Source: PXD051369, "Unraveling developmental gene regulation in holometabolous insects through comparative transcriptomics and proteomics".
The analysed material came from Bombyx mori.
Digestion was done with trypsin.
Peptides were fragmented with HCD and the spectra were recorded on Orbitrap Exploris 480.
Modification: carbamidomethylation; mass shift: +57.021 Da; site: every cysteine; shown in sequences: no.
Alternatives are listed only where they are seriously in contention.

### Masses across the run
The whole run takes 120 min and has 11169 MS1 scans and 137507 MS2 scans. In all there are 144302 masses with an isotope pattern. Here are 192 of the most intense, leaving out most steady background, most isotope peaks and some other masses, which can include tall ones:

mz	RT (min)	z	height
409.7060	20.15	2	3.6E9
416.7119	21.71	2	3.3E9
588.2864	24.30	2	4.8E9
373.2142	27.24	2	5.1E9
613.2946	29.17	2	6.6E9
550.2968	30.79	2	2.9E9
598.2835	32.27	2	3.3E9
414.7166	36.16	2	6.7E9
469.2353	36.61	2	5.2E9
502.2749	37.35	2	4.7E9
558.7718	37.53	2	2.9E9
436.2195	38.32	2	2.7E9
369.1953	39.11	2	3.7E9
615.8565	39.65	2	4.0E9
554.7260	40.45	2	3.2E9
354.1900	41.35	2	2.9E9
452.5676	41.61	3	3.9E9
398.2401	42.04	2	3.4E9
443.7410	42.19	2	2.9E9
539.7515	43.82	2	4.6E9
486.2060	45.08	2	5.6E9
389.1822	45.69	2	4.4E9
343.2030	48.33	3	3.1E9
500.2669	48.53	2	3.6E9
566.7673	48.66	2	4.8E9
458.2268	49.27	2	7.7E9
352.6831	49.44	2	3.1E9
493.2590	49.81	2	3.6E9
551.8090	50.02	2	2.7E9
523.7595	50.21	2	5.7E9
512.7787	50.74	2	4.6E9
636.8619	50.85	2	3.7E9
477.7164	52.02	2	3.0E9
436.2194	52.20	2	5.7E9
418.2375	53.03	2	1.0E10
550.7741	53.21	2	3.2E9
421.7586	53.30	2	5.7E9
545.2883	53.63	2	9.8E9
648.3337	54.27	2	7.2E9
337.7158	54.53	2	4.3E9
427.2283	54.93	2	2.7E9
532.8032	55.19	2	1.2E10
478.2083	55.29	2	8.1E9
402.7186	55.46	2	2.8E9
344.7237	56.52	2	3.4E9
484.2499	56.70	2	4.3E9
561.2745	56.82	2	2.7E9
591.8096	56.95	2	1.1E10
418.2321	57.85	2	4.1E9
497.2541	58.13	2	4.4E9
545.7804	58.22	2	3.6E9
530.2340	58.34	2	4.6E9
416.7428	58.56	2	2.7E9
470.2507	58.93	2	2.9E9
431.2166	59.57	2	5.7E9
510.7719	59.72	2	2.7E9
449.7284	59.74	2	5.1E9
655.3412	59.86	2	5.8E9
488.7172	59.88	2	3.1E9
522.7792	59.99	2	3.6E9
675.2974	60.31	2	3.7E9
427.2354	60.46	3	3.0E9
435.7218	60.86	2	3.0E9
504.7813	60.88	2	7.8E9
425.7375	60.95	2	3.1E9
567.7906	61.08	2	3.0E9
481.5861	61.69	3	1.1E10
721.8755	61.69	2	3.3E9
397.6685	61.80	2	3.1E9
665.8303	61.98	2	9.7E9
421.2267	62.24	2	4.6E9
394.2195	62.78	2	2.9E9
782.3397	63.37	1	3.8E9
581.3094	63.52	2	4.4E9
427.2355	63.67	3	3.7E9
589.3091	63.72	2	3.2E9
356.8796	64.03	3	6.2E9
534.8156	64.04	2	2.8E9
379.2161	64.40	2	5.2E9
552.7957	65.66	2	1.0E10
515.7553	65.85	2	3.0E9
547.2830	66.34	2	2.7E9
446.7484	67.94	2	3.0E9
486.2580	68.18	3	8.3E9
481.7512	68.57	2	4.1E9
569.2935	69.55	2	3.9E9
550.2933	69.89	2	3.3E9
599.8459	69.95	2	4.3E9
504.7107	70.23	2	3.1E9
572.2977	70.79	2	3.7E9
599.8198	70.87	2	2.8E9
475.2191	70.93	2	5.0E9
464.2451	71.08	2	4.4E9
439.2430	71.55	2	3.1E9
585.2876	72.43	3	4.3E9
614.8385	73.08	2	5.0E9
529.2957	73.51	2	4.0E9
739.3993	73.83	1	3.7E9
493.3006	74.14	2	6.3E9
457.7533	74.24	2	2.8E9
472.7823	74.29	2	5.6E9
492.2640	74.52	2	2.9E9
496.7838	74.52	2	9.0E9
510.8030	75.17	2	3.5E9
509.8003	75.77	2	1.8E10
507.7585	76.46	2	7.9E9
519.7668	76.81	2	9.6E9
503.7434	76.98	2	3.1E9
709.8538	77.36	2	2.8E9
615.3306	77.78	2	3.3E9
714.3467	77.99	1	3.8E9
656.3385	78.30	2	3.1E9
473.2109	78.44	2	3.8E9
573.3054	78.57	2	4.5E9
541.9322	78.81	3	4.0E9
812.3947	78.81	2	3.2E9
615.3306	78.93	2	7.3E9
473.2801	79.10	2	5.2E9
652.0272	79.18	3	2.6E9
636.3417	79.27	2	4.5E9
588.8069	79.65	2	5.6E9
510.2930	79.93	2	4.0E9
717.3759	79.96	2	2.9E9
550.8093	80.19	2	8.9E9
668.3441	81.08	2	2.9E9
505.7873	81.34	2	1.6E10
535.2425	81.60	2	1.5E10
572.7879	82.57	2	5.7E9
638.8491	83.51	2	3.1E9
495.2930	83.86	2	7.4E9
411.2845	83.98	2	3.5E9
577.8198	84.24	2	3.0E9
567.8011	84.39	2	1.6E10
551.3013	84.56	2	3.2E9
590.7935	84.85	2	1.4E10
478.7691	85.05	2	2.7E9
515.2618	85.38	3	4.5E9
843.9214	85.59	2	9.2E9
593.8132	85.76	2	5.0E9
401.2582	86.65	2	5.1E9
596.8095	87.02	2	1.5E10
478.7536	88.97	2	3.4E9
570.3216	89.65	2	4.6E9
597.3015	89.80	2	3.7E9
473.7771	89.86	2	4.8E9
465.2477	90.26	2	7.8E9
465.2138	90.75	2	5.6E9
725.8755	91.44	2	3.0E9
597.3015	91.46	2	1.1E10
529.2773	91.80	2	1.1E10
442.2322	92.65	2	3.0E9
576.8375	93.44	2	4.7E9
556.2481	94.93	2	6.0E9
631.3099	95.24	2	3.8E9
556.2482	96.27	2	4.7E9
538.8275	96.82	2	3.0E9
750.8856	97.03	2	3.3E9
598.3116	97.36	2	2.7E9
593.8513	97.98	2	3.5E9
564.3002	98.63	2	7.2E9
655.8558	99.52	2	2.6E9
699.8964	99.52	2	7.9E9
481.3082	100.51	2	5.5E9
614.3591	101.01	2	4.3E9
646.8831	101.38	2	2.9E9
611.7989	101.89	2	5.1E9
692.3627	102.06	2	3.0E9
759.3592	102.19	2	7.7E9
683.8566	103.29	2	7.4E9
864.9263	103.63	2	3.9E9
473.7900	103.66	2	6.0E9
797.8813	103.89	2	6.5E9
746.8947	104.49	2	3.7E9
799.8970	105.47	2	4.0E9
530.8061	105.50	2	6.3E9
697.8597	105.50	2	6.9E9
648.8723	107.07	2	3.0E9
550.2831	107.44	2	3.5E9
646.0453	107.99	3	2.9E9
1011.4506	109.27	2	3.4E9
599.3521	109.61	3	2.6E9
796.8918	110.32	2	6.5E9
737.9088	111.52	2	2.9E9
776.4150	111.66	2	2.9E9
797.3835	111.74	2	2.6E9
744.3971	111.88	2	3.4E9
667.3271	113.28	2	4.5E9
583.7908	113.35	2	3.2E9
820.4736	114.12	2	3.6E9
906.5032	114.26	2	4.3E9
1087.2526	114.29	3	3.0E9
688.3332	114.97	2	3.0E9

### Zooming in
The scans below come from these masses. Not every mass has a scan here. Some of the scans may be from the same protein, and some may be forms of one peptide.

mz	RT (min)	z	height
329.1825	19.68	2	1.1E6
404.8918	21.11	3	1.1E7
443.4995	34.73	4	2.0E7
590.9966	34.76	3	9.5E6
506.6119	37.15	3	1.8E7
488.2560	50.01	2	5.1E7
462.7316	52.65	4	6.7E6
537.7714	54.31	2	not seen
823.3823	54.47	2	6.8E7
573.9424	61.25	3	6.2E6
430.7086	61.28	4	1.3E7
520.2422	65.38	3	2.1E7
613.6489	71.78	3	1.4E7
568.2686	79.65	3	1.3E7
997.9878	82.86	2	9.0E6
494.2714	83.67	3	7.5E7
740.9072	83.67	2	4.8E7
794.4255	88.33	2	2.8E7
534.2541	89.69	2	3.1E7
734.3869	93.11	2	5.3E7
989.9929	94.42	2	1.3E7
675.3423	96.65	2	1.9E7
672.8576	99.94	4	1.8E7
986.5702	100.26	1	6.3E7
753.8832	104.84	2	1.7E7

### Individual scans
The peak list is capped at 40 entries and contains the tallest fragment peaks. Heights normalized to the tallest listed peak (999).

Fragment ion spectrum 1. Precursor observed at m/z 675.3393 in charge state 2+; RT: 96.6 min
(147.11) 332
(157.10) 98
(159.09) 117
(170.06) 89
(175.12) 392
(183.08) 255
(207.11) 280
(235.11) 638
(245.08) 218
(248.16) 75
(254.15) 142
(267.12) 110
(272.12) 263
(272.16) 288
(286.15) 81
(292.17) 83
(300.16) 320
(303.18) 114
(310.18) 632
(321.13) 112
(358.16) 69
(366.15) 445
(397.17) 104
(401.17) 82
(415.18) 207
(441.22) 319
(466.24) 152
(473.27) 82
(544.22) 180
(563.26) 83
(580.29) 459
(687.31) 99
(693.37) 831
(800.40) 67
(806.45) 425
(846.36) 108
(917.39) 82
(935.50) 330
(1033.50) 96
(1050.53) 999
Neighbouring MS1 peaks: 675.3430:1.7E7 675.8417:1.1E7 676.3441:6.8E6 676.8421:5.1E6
Assignments: y1 (175.12), y2 (303.18), y3 (466.24), y4 (580.29), y5 (693.37), y6 (806.45), y7 (935.50), y8 (1050.53), b3 (300.16), b4 (415.18), b5 (544.22), y2-NH3 (286.15), y4-NH3 (563.26), y8-NH3 (1033.50), b2-H2O (183.08), b4-H2O (397.17), a3 (272.16), GV internal (157.10), DE internal (245.08), GVD internal (272.12), DEI internal (358.16), GVDE internal (401.17)
Candidate sequences: {"[+42.0106]-TGVDEILNYQR": "99%"}
From: J domain-containing protein (jdp, Q9U6V7)

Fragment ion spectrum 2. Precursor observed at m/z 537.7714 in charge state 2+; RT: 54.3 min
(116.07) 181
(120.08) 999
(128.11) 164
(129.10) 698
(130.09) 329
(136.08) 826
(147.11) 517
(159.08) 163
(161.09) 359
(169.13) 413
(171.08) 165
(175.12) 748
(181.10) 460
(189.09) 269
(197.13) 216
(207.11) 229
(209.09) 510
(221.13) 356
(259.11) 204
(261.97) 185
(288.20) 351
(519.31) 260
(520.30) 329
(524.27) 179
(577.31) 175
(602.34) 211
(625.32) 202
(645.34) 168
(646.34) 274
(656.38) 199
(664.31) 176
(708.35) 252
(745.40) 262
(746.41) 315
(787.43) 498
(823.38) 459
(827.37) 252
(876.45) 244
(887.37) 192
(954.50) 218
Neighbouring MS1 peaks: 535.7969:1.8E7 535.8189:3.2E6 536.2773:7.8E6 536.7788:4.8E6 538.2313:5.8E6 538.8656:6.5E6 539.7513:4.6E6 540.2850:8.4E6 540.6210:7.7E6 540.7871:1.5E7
Assignments: y1 (175.12), y5 (602.34), y8 (787.43), b2 (159.08)
Candidate sequences: {"ASEGGAALWGR": "90%"}
From: J domain-containing protein (jdp, Q9U6V7)

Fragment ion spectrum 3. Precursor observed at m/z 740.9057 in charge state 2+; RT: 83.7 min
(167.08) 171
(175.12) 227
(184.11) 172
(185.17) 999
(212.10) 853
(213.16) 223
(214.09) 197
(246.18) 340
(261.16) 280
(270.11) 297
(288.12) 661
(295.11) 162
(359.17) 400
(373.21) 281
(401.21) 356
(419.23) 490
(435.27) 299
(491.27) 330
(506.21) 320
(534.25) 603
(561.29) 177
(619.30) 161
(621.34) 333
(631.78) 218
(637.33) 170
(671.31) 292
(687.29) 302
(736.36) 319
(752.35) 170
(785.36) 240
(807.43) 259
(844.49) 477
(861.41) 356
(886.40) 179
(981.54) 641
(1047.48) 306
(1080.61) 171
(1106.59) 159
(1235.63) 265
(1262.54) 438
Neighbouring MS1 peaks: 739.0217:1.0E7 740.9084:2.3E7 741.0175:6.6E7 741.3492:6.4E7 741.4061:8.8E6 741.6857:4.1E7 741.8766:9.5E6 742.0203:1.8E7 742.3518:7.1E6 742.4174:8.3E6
Assignments: y2 (246.18), y5 (561.29), y8 (844.49), y9 (981.54), y9++ (491.27), y10 (1080.61), b3 (288.12), b4 (401.21), b6 (637.33), b8 (807.43), b11 (1106.59), b12 (1235.63), b3-H2O (270.11), a4 (373.21)
Candidate sequences: {"ATDLVHGLIADEVK": "99%"}
From: palmitoyl-protein hydrolase (692950, Q2F5Q1)

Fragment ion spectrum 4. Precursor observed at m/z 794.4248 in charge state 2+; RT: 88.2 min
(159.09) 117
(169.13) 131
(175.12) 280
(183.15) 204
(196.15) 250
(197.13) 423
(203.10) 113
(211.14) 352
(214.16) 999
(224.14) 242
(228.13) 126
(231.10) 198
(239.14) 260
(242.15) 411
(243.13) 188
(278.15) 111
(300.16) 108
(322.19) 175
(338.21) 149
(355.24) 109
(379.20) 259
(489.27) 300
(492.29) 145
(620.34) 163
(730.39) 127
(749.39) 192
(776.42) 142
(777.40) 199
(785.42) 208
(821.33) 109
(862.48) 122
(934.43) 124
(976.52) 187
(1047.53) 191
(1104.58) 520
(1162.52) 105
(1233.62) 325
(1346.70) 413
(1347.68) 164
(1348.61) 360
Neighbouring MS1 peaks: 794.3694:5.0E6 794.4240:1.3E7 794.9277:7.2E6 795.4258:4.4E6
Assignments: y2 (278.15), y3 (379.20), y4 (492.29), y5 (620.34), y6 (749.39), y7 (862.48), y8 (976.52), y10 (1104.58), y11 (1233.62), y12 (1346.70), y13++ (730.39), b2 (242.15), b3 (355.24), b2-H2O (224.14), b3-NH3 (338.21), a2 (214.16), prec-H2O++ (785.42), NL internal (228.13), LE internal (243.13), LEG internal (300.16)
Candidate sequences: {"QILEGANLEQITMK": "99%"}
From: Protein DEK (A0A8R2DK12)

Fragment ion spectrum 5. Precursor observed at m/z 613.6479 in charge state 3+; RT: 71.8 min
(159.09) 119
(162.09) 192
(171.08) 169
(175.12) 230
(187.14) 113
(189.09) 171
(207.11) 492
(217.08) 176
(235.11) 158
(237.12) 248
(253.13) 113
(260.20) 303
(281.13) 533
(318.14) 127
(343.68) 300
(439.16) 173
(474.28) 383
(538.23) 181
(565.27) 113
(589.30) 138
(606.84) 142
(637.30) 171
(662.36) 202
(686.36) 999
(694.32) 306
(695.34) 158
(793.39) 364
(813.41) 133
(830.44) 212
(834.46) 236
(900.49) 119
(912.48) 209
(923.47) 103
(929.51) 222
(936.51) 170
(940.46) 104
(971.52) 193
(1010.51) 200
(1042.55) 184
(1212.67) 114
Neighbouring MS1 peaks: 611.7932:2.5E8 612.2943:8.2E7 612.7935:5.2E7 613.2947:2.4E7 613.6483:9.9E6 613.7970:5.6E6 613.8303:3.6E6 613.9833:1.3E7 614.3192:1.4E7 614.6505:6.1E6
Assignments: y2 (260.20), y8 (834.46), y9 (971.52), y10 (1042.55), y12 (1212.67), y12++ (606.84), b2 (235.11), y13-NH3++ (662.36), b3-H2O (318.14), a2 (207.11)
Candidate sequences: {"FSTYQGLAHSSSIAELK": "90%"}
From: palmitoyl-protein hydrolase (692950, Q2F5Q1)
Another precursor seems to contribute: DGHEVVGVFTIPDKGNR [z=3] - y1 (175.12), b4 (439.16), y4 (474.28), b5 (538.23), y5 (589.30), b6 (637.30), y6 (686.36), b7 (694.32), b8 (793.39), y8 (900.49), b9 (940.46)

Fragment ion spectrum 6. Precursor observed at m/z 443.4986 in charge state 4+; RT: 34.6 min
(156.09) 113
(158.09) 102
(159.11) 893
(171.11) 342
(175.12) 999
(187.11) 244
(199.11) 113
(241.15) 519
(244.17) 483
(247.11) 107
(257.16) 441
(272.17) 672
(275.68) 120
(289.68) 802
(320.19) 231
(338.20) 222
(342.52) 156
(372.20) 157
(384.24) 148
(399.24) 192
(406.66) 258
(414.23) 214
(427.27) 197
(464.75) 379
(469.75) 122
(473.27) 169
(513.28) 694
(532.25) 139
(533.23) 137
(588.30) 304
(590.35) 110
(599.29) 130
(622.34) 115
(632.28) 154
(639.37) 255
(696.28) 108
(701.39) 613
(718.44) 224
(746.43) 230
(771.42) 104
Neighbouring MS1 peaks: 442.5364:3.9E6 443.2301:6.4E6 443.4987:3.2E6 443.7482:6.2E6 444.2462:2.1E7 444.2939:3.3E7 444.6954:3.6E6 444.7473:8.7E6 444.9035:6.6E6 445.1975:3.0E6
Assignments: y1 (175.12), y2 (272.17), y6 (639.37), y6++ (320.19), y8++ (414.23), y9++ (464.75), y10++ (513.28), y10+++ (342.52), b4 (384.24), b5++ (241.15), b6++ (289.68), b7++ (338.20), b8 (746.43), y1-NH3 (158.09), y6-NH3 (622.34), a8 (718.44), VA internal (171.11), PT internal (199.11)
Candidate sequences: {"GVARPPPAPTSTPGGRPR": "99%"}
From: Protein DEK (A0A8R2DK12)

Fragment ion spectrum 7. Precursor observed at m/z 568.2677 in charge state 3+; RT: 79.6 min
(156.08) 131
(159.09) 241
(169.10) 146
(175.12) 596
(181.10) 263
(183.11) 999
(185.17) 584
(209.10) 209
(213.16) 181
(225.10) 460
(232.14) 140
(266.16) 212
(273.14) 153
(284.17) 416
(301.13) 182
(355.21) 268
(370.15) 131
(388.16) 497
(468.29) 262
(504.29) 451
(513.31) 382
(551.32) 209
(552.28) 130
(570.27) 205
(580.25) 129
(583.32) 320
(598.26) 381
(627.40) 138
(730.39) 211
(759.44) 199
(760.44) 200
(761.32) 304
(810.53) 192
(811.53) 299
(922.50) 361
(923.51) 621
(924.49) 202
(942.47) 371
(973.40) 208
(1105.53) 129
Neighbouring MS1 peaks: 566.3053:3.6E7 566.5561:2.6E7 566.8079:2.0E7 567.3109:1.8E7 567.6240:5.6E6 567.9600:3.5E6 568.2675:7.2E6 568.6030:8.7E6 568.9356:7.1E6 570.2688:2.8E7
Assignments: y2 (284.17), y3 (355.21), y4 (468.29), y5 (583.32), y6 (730.39), y8 (942.47), y9 (1105.53), b5 (598.26), b6 (761.32), b8 (973.40), y2-H2O (266.16), b5-H2O (580.25), a2 (183.11), a5 (570.27), YSH-H2O internal (370.15), YSH internal (388.16)
Candidate sequences: {"[-17.0265]-QVYSHYPDFDLAHK": "99%"}
From: Protein DEK (A0A8R2DK12)

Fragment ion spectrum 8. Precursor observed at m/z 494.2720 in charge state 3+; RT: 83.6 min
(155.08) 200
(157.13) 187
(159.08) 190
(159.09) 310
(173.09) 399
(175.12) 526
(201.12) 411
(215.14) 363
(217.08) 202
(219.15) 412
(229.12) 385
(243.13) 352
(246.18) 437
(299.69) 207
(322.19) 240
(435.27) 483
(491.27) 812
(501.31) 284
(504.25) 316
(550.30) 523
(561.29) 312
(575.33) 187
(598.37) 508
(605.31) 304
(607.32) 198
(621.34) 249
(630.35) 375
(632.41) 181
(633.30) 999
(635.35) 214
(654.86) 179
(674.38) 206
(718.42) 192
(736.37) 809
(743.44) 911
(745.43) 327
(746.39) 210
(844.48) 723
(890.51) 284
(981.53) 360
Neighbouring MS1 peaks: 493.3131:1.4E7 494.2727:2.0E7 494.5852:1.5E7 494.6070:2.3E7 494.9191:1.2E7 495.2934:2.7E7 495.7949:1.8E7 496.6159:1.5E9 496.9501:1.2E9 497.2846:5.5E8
Same neutral mass as scan 3, in a different charge state and at about the same time. Recurring here: scan 3's y2, y5, y8, y9 and y9++.
Assignments: y2 (246.18), y5 (561.29), y6 (674.38), y8 (844.48), y9 (981.53), y9++ (491.27), y12++ (654.86), b2 (173.09), b2-H2O (155.08)
Candidate sequences: {"ATDLVHGLIADEVK": "90%"}
From: palmitoyl-protein hydrolase (692950, Q2F5Q1)

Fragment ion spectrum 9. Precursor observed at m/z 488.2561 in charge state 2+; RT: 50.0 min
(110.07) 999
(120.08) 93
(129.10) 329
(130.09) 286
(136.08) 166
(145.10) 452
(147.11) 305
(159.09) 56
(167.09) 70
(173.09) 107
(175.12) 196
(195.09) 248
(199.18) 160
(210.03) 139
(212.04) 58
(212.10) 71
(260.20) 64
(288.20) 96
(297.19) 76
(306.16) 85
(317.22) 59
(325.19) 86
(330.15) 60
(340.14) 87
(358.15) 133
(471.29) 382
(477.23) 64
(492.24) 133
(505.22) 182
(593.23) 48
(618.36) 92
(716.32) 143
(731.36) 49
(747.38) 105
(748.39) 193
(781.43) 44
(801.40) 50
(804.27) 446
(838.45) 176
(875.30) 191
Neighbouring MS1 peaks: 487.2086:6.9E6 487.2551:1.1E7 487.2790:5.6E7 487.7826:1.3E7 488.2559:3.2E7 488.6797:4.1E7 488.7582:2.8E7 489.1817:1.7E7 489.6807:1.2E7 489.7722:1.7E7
Assignments: y1 (147.11), y2 (260.20), y3 (317.22), y5 (471.29), y6 (618.36), y7 (781.43), y8 (838.45), b2 (195.09), b3 (358.15), b4 (505.22), b6++ (330.15), b7 (716.32), y1-H2O (129.10), y1-NH3 (130.09), b3-H2O (340.14), a2 (167.09), a4 (477.23), PGG internal (212.10), PGGL internal (325.19), immonium H (110.07), immonium F (120.08), immonium Y (136.08)
Candidate sequences: {"HGYFPGGLK": "99%"}
From: palmitoyl-protein hydrolase (692950, Q2F5Q1)

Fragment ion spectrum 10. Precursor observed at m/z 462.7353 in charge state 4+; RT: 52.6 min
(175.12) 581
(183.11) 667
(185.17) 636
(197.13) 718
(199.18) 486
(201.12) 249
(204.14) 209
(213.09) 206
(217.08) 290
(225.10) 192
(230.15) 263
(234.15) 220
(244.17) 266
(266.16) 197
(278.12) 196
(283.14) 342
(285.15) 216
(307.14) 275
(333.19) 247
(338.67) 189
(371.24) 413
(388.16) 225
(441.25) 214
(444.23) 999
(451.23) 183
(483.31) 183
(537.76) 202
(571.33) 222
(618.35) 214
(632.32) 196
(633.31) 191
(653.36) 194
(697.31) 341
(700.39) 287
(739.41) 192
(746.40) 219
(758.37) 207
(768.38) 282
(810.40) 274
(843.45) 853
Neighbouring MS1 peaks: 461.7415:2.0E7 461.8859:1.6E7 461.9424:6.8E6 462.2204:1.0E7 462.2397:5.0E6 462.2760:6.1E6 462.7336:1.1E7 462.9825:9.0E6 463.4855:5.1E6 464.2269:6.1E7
Assignments: y4 (483.31)
Candidate sequences: {"QVYSHYPDFDLAHKK": "60%"}
From: Protein DEK (A0A8R2DK12), if the peptide is right

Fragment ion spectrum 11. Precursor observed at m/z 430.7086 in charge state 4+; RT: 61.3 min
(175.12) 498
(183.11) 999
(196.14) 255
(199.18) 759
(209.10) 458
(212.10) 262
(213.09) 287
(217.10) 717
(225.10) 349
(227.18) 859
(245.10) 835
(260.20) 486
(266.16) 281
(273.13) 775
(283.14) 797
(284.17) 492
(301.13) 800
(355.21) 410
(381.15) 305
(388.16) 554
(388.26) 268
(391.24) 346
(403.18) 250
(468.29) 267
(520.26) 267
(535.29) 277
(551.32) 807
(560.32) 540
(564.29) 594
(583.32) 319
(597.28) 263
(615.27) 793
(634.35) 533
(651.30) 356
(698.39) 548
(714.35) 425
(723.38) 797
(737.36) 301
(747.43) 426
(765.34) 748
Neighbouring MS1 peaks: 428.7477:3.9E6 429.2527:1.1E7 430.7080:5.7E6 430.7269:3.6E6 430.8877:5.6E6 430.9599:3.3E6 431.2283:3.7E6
Compared with scan 7, this peptide measures about 17.02 Da heavier. Shared peaks include that scan's y2, y3, y4 and y5.
Assignments: y2 (284.17), y3 (355.21), y4 (468.29), y5 (583.32), y2-H2O (266.16), b5-H2O (597.28)
Candidate sequences: {"QVYSHYPDFDLAHK": "90%"}
From: Protein DEK (A0A8R2DK12)

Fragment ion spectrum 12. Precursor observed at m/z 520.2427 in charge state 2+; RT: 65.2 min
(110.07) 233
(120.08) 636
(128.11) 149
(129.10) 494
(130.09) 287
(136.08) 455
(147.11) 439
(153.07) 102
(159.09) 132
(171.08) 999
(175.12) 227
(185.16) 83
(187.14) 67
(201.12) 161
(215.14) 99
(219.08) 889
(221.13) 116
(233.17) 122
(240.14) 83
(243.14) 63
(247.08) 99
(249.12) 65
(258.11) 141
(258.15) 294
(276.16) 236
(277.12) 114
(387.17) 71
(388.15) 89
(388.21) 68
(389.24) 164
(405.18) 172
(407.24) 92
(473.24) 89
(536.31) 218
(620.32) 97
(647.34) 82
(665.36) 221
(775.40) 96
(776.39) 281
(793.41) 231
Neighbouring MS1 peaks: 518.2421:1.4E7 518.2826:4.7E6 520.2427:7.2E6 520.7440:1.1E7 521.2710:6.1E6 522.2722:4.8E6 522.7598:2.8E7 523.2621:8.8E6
Assignments: y1 (147.11), y2 (276.16), y3 (389.24), y4 (536.31), y5 (665.36), y6 (793.41), b2 (247.08), y1-H2O (129.10), y1-NH3 (130.09), y2-H2O (258.15), y5-H2O (647.34), y6-H2O (775.40), y6-NH3 (776.39), y6-H2O++ (388.21), a2 (219.08), IE-CO internal (215.14), IE internal (243.14), EF-CO internal (249.12), QE internal (258.11), EF internal (277.12), QEF-H2O internal (387.17), QEF internal (405.18), immonium F (120.08)
Candidate sequences: {"DMQEFIEK": "99%"}
From: palmitoyl-protein hydrolase (692950, Q2F5Q1)

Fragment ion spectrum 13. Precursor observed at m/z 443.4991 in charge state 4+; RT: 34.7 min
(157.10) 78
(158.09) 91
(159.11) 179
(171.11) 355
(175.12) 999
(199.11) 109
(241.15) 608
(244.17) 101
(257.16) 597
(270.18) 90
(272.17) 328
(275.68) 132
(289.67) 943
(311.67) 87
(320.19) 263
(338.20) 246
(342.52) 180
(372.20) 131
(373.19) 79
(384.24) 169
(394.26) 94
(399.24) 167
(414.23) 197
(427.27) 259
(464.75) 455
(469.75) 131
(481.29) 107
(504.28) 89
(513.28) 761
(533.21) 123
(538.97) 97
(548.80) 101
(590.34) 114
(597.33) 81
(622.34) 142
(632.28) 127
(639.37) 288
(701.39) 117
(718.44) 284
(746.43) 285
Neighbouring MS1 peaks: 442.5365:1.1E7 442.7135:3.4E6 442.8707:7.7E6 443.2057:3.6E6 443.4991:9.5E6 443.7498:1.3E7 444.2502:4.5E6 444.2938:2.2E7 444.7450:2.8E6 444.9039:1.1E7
Same precursor as scan 6 and at about the same time. Shared peaks include that scan's y1, y2, y6, y6++, y8++, y9++, y10++ and y10+++.
Assignments: y1 (175.12), y2 (272.17), y6 (639.37), y6++ (320.19), y8++ (414.23), y9++ (464.75), y10++ (513.28), y10+++ (342.52), y11++ (548.80), y12++ (597.33), y16+++ (538.97), b2 (157.10), b4 (384.24), b5 (481.29), b5++ (241.15), b6++ (289.67), b7++ (338.20), b8 (746.43), y1-NH3 (158.09), y6-NH3 (622.34), y6-NH3++ (311.67), y10-H2O++ (504.28), a8 (718.44), VA internal (171.11), PT internal (199.11)
Candidate sequences: {"GVARPPPAPTSTPGGRPR": "99%"}
From: Protein DEK (A0A8R2DK12)

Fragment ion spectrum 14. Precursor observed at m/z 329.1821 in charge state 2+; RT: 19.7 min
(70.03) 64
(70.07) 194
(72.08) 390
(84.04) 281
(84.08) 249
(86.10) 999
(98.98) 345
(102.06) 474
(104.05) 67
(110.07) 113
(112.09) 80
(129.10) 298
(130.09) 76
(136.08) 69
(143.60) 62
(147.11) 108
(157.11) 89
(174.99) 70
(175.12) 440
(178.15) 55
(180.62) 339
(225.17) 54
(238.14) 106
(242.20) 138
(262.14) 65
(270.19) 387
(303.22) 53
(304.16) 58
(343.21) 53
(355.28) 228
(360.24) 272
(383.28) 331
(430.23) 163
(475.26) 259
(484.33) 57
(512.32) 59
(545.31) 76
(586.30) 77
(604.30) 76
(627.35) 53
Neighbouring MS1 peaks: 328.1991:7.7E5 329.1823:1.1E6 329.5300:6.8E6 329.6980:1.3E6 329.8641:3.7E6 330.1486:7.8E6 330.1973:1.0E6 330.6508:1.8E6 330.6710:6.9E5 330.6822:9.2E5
Assignments: y1 (147.11), y2 (262.14), y4 (430.23), y1-H2O (129.10), y1-NH3 (130.09), immonium P (70.07), immonium V (72.08), immonium K-NH3 (84.08)
Candidate sequences: {"AGVPADK": "90%"}
From: palmitoyl-protein hydrolase (692950, Q2F5Q1)

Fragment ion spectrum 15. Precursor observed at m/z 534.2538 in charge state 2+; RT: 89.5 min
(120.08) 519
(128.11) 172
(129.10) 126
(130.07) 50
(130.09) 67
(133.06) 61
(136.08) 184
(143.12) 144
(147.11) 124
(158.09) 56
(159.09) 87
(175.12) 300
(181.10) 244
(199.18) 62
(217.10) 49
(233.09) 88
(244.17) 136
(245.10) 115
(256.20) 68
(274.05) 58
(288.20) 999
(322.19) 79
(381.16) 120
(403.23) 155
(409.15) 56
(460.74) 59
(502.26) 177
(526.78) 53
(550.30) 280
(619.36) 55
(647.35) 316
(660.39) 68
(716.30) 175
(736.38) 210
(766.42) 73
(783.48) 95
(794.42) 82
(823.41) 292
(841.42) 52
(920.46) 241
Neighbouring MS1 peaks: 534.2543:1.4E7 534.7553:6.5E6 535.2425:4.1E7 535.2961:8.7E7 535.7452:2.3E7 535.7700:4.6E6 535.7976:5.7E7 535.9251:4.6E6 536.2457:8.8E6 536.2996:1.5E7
Assignments: y1 (175.12), y2 (288.20), y3 (403.23), y4 (550.30), y5 (736.38), y6 (823.41), y7 (920.46), y7++ (460.74), b2 (245.10), y1-NH3 (158.09), b2-CH4SO (181.10), b6-CH4SO (716.30), a2 (217.10), prec-CH4SO++ (502.26), immonium F (120.08), immonium W (159.09)
Candidate sequences: {"M[+15.9949]PSWFDLR": "99%"}
From: palmitoyl-protein hydrolase (692950, Q2F5Q1)

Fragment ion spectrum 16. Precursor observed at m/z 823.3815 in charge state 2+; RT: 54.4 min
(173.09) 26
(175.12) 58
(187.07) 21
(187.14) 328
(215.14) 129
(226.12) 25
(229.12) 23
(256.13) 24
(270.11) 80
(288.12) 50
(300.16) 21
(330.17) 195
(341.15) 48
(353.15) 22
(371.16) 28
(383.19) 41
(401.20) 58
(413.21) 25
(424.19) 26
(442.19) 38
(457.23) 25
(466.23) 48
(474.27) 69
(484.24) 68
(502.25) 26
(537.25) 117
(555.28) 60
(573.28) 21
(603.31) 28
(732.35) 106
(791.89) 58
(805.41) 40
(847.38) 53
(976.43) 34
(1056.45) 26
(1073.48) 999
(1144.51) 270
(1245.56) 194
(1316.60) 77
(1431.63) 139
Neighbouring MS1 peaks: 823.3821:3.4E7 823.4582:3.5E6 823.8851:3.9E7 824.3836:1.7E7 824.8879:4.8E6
Assignments: y1 (175.12), y4 (474.27), y5 (603.31), y6 (732.35), y7 (847.38), y8 (976.43), y9 (1073.48), y10 (1144.51), y11 (1245.56), y12 (1316.60), y13 (1431.63), b2 (215.14), b3 (330.17), b4 (401.20), b5 (502.25), y9-NH3 (1056.45), b4-H2O (383.19), b5-H2O (484.24), b6-H2O (555.28), a2 (187.14), AT internal (173.09), DA internal (187.07), LD internal (229.12), DAT-H2O internal (270.11), DAT internal (288.12), LDA internal (300.16)
Candidate sequences: {"TLDATAPEDEEGIER": "99%"}
From: palmitoyl-protein hydrolase (692950, Q2F5Q1)

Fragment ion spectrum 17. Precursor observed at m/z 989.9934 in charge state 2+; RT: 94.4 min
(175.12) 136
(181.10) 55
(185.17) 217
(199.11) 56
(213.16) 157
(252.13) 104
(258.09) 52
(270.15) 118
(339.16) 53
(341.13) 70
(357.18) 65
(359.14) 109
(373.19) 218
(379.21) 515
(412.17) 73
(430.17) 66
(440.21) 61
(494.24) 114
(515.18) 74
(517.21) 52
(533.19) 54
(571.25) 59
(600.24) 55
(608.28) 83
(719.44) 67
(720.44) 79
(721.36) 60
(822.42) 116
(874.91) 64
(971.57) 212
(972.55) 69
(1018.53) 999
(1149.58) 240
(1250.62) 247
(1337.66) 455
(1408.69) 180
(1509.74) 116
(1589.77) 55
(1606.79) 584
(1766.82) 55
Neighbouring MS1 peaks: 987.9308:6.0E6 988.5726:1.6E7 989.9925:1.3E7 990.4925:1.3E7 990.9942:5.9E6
Assignments: y1 (175.12), y3 (379.21), y4 (494.24), y5 (608.28), y6 (721.36), y7 (822.42), y9 (1018.53), y10 (1149.58), y11 (1250.62), y12 (1337.66), y13 (1408.69), y14 (1509.74), y15 (1606.79), y16 (1766.82), b2 (213.16), b3 (373.19), y15-NH3 (1589.77), y16-H2O++ (874.91), a2 (185.17), PT-H2O internal (181.10), PT internal (199.11), PTA-H2O internal (252.13), CP internal (258.09), PTA internal (270.15), CPT-H2O internal (341.13), PTAS internal (357.18), CPT internal (359.14), CPTA internal (430.17)
Candidate sequences: {"VICPTASTMPVTLNN[+0.9840]GFR": "99%"}
From: palmitoyl-protein hydrolase (692950, Q2F5Q1)

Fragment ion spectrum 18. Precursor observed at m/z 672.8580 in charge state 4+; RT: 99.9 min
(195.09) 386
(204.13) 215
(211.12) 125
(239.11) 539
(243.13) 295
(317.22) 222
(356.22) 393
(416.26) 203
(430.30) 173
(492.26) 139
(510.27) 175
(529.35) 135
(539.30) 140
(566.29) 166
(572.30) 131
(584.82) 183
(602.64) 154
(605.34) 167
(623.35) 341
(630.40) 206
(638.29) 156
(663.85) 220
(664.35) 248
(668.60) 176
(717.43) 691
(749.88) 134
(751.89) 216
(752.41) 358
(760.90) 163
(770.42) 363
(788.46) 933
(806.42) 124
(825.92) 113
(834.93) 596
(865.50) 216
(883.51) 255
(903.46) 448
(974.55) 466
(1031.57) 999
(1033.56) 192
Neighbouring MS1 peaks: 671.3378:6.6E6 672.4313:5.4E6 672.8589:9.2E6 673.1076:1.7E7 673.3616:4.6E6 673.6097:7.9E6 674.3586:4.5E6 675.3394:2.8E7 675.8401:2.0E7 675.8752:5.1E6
Assignments: y4 (416.26), y5 (529.35), y6 (630.40), y7 (717.43), y8 (788.46), y9 (974.55), y10 (1031.57), y11++ (584.82), y13++ (663.85), y15++ (749.88), y16++ (806.42), y17++ (834.93), y18++ (903.46), y18+++ (602.64), b2 (239.11), b5 (510.27), b6 (623.35), b7 (770.42), b8 (883.51), b10++ (539.30), b15++ (760.90), b17+++ (572.30), y17-H2O++ (825.92), b5-H2O (492.26), b6-H2O (605.34), b7-H2O (752.41), b8-H2O (865.50), b15-H2O++ (751.89), a2 (211.12), prec-NH3++++ (668.60), HG internal (195.09), y13++ isotope (664.35)
Candidate sequences: {"HTASLIFLHGLGDTGHGWASTIAGIR": "99%"}
From: palmitoyl-protein hydrolase (692950, Q2F5Q1)

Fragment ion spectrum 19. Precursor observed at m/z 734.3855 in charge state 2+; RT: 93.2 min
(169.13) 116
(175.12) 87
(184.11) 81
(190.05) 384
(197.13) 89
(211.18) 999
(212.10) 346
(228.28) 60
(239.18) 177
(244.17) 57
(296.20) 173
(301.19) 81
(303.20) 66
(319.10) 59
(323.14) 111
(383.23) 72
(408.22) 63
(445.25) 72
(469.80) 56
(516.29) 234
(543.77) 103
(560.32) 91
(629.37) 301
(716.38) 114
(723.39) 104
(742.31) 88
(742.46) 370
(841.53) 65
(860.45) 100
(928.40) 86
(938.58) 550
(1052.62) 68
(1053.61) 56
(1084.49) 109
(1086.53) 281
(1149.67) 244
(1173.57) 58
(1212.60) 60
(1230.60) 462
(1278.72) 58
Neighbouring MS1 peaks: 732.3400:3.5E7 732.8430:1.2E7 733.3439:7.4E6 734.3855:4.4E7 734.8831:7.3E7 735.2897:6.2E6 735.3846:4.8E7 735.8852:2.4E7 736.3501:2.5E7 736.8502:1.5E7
Assignments: y1 (175.12), y4 (445.25), y5 (516.29), y6 (629.37), y7 (742.46), y8 (841.53), y9 (938.58), y9++ (469.80), y10 (1052.62), y11 (1149.67), y12 (1278.72), b1 (190.05), b2 (319.10), PNPV internal (408.22)
Candidate sequences: {"[+42.0106]-M[+15.9949]EPNPVIIAAQAR": "99%"}
From: palmitoyl-protein hydrolase (692950, Q2F5Q1)

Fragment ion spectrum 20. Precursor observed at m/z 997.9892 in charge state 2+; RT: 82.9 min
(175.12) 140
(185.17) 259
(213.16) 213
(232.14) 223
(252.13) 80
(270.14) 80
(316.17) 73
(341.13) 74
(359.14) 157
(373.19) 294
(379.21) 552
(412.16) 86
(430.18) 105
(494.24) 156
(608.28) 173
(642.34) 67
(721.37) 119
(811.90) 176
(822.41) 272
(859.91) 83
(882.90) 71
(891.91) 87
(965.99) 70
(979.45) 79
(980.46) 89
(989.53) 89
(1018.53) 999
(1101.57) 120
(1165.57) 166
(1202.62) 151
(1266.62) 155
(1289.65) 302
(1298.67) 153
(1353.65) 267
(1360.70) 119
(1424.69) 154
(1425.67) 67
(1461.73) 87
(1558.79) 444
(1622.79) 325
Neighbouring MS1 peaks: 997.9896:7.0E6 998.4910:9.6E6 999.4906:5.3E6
Against scan 17, the neutral mass is about 15.99 Da heavier. Shared peaks include that scan's b3, y1, y3, y4, y5, y6, y7 and y9. Shifted by that mass: that scan's y10 to 1165.57, y11 to 1266.62, y12 to 1353.65, y13 to 1424.69, y15 to 1622.79.
Assignments: y1 (175.12), y3 (379.21), y4 (494.24), y5 (608.28), y6 (721.37), y7 (822.41), y9 (1018.53), y10 (1165.57), y11 (1266.62), y12 (1353.65), y13 (1424.69), y15 (1622.79), y15++ (811.90), y16++ (891.91), b2 (213.16), b3 (373.19), y10-CH4SO (1101.57), y11-CH4SO (1202.62), y12-CH4SO (1289.65), y13-CH4SO (1360.70), y15-CH4SO (1558.79), y16-CH4SO++ (859.91), y16-H2O++ (882.90), a2 (185.17), prec-CH4SO++ (965.99), PTA-H2O internal (252.13), PTA internal (270.14), CPT-H2O internal (341.13), CPT internal (359.14), CPTA internal (430.18)
Candidate sequences: {"VICPTASTM[+15.9949]PVTLNN[+0.9840]GFR": "99%"}
From: palmitoyl-protein hydrolase (692950, Q2F5Q1)

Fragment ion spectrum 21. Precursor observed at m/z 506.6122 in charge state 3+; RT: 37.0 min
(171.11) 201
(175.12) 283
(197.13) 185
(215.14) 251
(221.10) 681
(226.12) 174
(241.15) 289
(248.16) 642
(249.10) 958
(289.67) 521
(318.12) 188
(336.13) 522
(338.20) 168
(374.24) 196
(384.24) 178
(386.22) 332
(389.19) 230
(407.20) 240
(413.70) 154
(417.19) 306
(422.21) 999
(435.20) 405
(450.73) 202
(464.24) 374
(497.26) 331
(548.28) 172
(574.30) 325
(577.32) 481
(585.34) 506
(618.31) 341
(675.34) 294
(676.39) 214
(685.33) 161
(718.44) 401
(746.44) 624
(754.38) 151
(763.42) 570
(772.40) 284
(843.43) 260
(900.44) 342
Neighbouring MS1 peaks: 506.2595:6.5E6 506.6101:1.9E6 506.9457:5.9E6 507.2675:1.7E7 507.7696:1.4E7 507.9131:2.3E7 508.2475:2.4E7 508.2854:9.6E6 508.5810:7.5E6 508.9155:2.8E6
Relative to scan 6, the neutral mass is about 253.15 Da lighter. Shared peaks include that scan's b4, b5++, b6++, b7++, b8 and y1. Moved by the same mass: that scan's y6 to 386.22 (y4 here).
Assignments: y1 (175.12), y4 (386.22), y6 (574.30), y7 (675.34), y8 (772.40), b4 (384.24), b5++ (241.15), b6++ (289.67), b7++ (338.20), b8 (746.44), y8-H2O (754.38), a8 (718.44)
Candidate sequences: {"GVARPPPAPTSTPGGR": "99%"}
From: Protein DEK (A0A8R2DK12)

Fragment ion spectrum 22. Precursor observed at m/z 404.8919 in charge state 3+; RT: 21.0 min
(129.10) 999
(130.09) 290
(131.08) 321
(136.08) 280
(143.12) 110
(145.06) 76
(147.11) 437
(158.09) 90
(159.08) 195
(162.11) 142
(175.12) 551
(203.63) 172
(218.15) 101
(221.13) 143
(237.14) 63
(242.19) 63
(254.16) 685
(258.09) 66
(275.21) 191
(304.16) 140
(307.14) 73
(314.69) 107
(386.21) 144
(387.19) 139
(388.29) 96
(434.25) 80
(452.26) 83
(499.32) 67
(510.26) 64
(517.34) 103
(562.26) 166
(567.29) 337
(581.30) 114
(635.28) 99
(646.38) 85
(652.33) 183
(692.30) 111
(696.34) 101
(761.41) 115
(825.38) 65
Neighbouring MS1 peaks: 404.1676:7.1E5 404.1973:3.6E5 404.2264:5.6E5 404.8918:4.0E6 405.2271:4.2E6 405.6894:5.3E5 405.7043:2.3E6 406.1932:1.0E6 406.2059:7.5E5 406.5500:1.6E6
Assignments: y1 (147.11), y2 (275.21), y3 (388.29), y4 (517.34), y5 (646.38), y6 (761.41), b2 (254.16), b4 (452.26), b5 (567.29), b6 (696.34), b7 (825.38), y1-H2O (129.10), y1-NH3 (130.09), y4-H2O (499.32), y5-H2O++ (314.69), b2-NH3 (237.14), b4-H2O (434.25)
Candidate sequences: {"RPPTDEEIKK": "99%"}
From: Protein DEK (A0A8R2DK12)

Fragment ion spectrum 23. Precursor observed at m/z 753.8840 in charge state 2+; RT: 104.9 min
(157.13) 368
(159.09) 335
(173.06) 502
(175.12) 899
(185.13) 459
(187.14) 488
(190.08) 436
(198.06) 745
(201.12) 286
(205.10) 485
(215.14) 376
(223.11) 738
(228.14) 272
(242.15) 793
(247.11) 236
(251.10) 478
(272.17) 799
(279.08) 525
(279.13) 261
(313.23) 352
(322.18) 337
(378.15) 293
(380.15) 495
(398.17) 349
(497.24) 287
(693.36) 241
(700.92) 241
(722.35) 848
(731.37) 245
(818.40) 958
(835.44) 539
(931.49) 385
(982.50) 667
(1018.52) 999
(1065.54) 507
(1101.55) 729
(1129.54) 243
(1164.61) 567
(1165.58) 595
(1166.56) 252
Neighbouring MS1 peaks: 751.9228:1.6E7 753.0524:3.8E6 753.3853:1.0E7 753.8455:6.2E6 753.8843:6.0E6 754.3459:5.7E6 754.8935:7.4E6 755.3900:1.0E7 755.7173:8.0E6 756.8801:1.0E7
Assignments: y1 (175.12), y2 (272.17), y5 (731.37), y6 (818.40), y7 (931.49), y8 (1018.52), b2 (185.13), b3 (242.15), y9-CH4SO (1101.55), a2 (157.13), AGV internal (228.14), immonium W (159.09)
Candidate sequences: {"LAGVM[+15.9949]SLSCWLPR picked at isotope +1": "99%"}
From: palmitoyl-protein hydrolase (692950, Q2F5Q1)

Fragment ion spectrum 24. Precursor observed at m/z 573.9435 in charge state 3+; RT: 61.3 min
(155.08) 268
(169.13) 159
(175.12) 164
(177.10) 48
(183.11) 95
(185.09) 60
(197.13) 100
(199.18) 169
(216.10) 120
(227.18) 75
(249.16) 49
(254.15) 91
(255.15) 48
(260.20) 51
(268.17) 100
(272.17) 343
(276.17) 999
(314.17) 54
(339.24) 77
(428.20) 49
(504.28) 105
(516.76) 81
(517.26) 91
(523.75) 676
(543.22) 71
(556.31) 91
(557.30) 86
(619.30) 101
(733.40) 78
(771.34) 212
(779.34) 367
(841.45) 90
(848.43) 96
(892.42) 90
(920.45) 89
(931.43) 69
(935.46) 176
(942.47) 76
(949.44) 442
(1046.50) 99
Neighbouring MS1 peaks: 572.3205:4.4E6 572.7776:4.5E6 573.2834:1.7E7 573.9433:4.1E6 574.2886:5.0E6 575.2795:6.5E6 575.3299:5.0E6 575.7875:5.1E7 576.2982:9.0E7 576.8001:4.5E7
Assignments: y8 (942.47)
Candidate sequences: {"QVYSHYPDFDLAHK": "60%"}
From: Protein DEK (A0A8R2DK12), if the peptide is right
Another precursor seems to contribute: VPGICDIDTR [z=2] - y1 (175.12), b2 (197.13), b3 (254.15), y2 (276.17), y4 (504.28), y5 (619.30), y6 (779.34), y7 (892.42), y8 (949.44), y9 (1046.50)

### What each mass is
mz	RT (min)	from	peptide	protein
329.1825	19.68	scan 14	AGVPADK	palmitoyl-protein hydrolase (Q2F5Q1)
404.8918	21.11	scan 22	RPPTDEEIKK	Protein DEK (A0A8R2DK12)
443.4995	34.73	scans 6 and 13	GVARPPPAPTSTPGGRPR	Protein DEK (A0A8R2DK12)
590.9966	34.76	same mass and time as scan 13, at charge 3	GVARPPPAPTSTPGGRPR	Protein DEK (A0A8R2DK12)
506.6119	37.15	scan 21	GVARPPPAPTSTPGGR	Protein DEK (A0A8R2DK12)
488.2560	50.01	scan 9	HGYFPGGLK	palmitoyl-protein hydrolase (Q2F5Q1)
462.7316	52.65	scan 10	QVYSHYPDFDLAHKK (uncertain)	Protein DEK (A0A8R2DK12), if the peptide is right
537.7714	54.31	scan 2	ASEGGAALWGR	jdp
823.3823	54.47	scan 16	TLDATAPEDEEGIER	palmitoyl-protein hydrolase (Q2F5Q1)
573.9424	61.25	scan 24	QVYSHYPDFDLAHK (uncertain)	Protein DEK (A0A8R2DK12), if the peptide is right
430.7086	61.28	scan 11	QVYSHYPDFDLAHK	Protein DEK (A0A8R2DK12)
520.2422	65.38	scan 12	DMQEFIEK	palmitoyl-protein hydrolase (Q2F5Q1)
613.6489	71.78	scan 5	FSTYQGLAHSSSIAELK	palmitoyl-protein hydrolase (Q2F5Q1)
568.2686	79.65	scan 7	[-17.0265]-QVYSHYPDFDLAHK	Protein DEK (A0A8R2DK12)
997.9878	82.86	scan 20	VICPTASTM[+15.9949]PVTLNN[+0.9840]GFR	palmitoyl-protein hydrolase (Q2F5Q1)
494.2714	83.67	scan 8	ATDLVHGLIADEVK	palmitoyl-protein hydrolase (Q2F5Q1)
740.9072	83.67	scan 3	ATDLVHGLIADEVK	palmitoyl-protein hydrolase (Q2F5Q1)
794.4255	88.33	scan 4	QILEGANLEQITMK	Protein DEK (A0A8R2DK12)
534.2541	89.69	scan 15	M[+15.9949]PSWFDLR	palmitoyl-protein hydrolase (Q2F5Q1)
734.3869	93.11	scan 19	[+42.0106]-M[+15.9949]EPNPVIIAAQAR	palmitoyl-protein hydrolase (Q2F5Q1)
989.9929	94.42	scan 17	VICPTASTMPVTLNN[+0.9840]GFR	palmitoyl-protein hydrolase (Q2F5Q1)
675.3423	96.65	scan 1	[+42.0106]-TGVDEILNYQR	jdp
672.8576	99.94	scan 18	HTASLIFLHGLGDTGHGWASTIAGIR	palmitoyl-protein hydrolase (Q2F5Q1)
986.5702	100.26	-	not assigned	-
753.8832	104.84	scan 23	LAGVM[+15.9949]SLSCWLPR picked at isotope +1	palmitoyl-protein hydrolase (Q2F5Q1)

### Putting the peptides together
- Scans 1 and 2: 2 peptides of J domain-containing protein (jdp, Q9U6V7). These scans cover residues 2-12 and 139-149 of its 170 residues.
- Scans 3, 5, 8, 9, 12, 14, 15, 16, 17, 18, 19, 20 and 23: 11 peptides of palmitoyl-protein hydrolase (692950, Q2F5Q1). These scans cover residues 1-39, 45-106, 130-151 and 190-214 of its 220 residues.
- Scans 4, 6, 7, 11, 13, 21 and 22: 5 peptides of Protein DEK (A0A8R2DK12). These scans cover residues 337-354, 580-589, 593-606 and 611-624 of its 638 residues. Scans 10 and 24 may belong here too.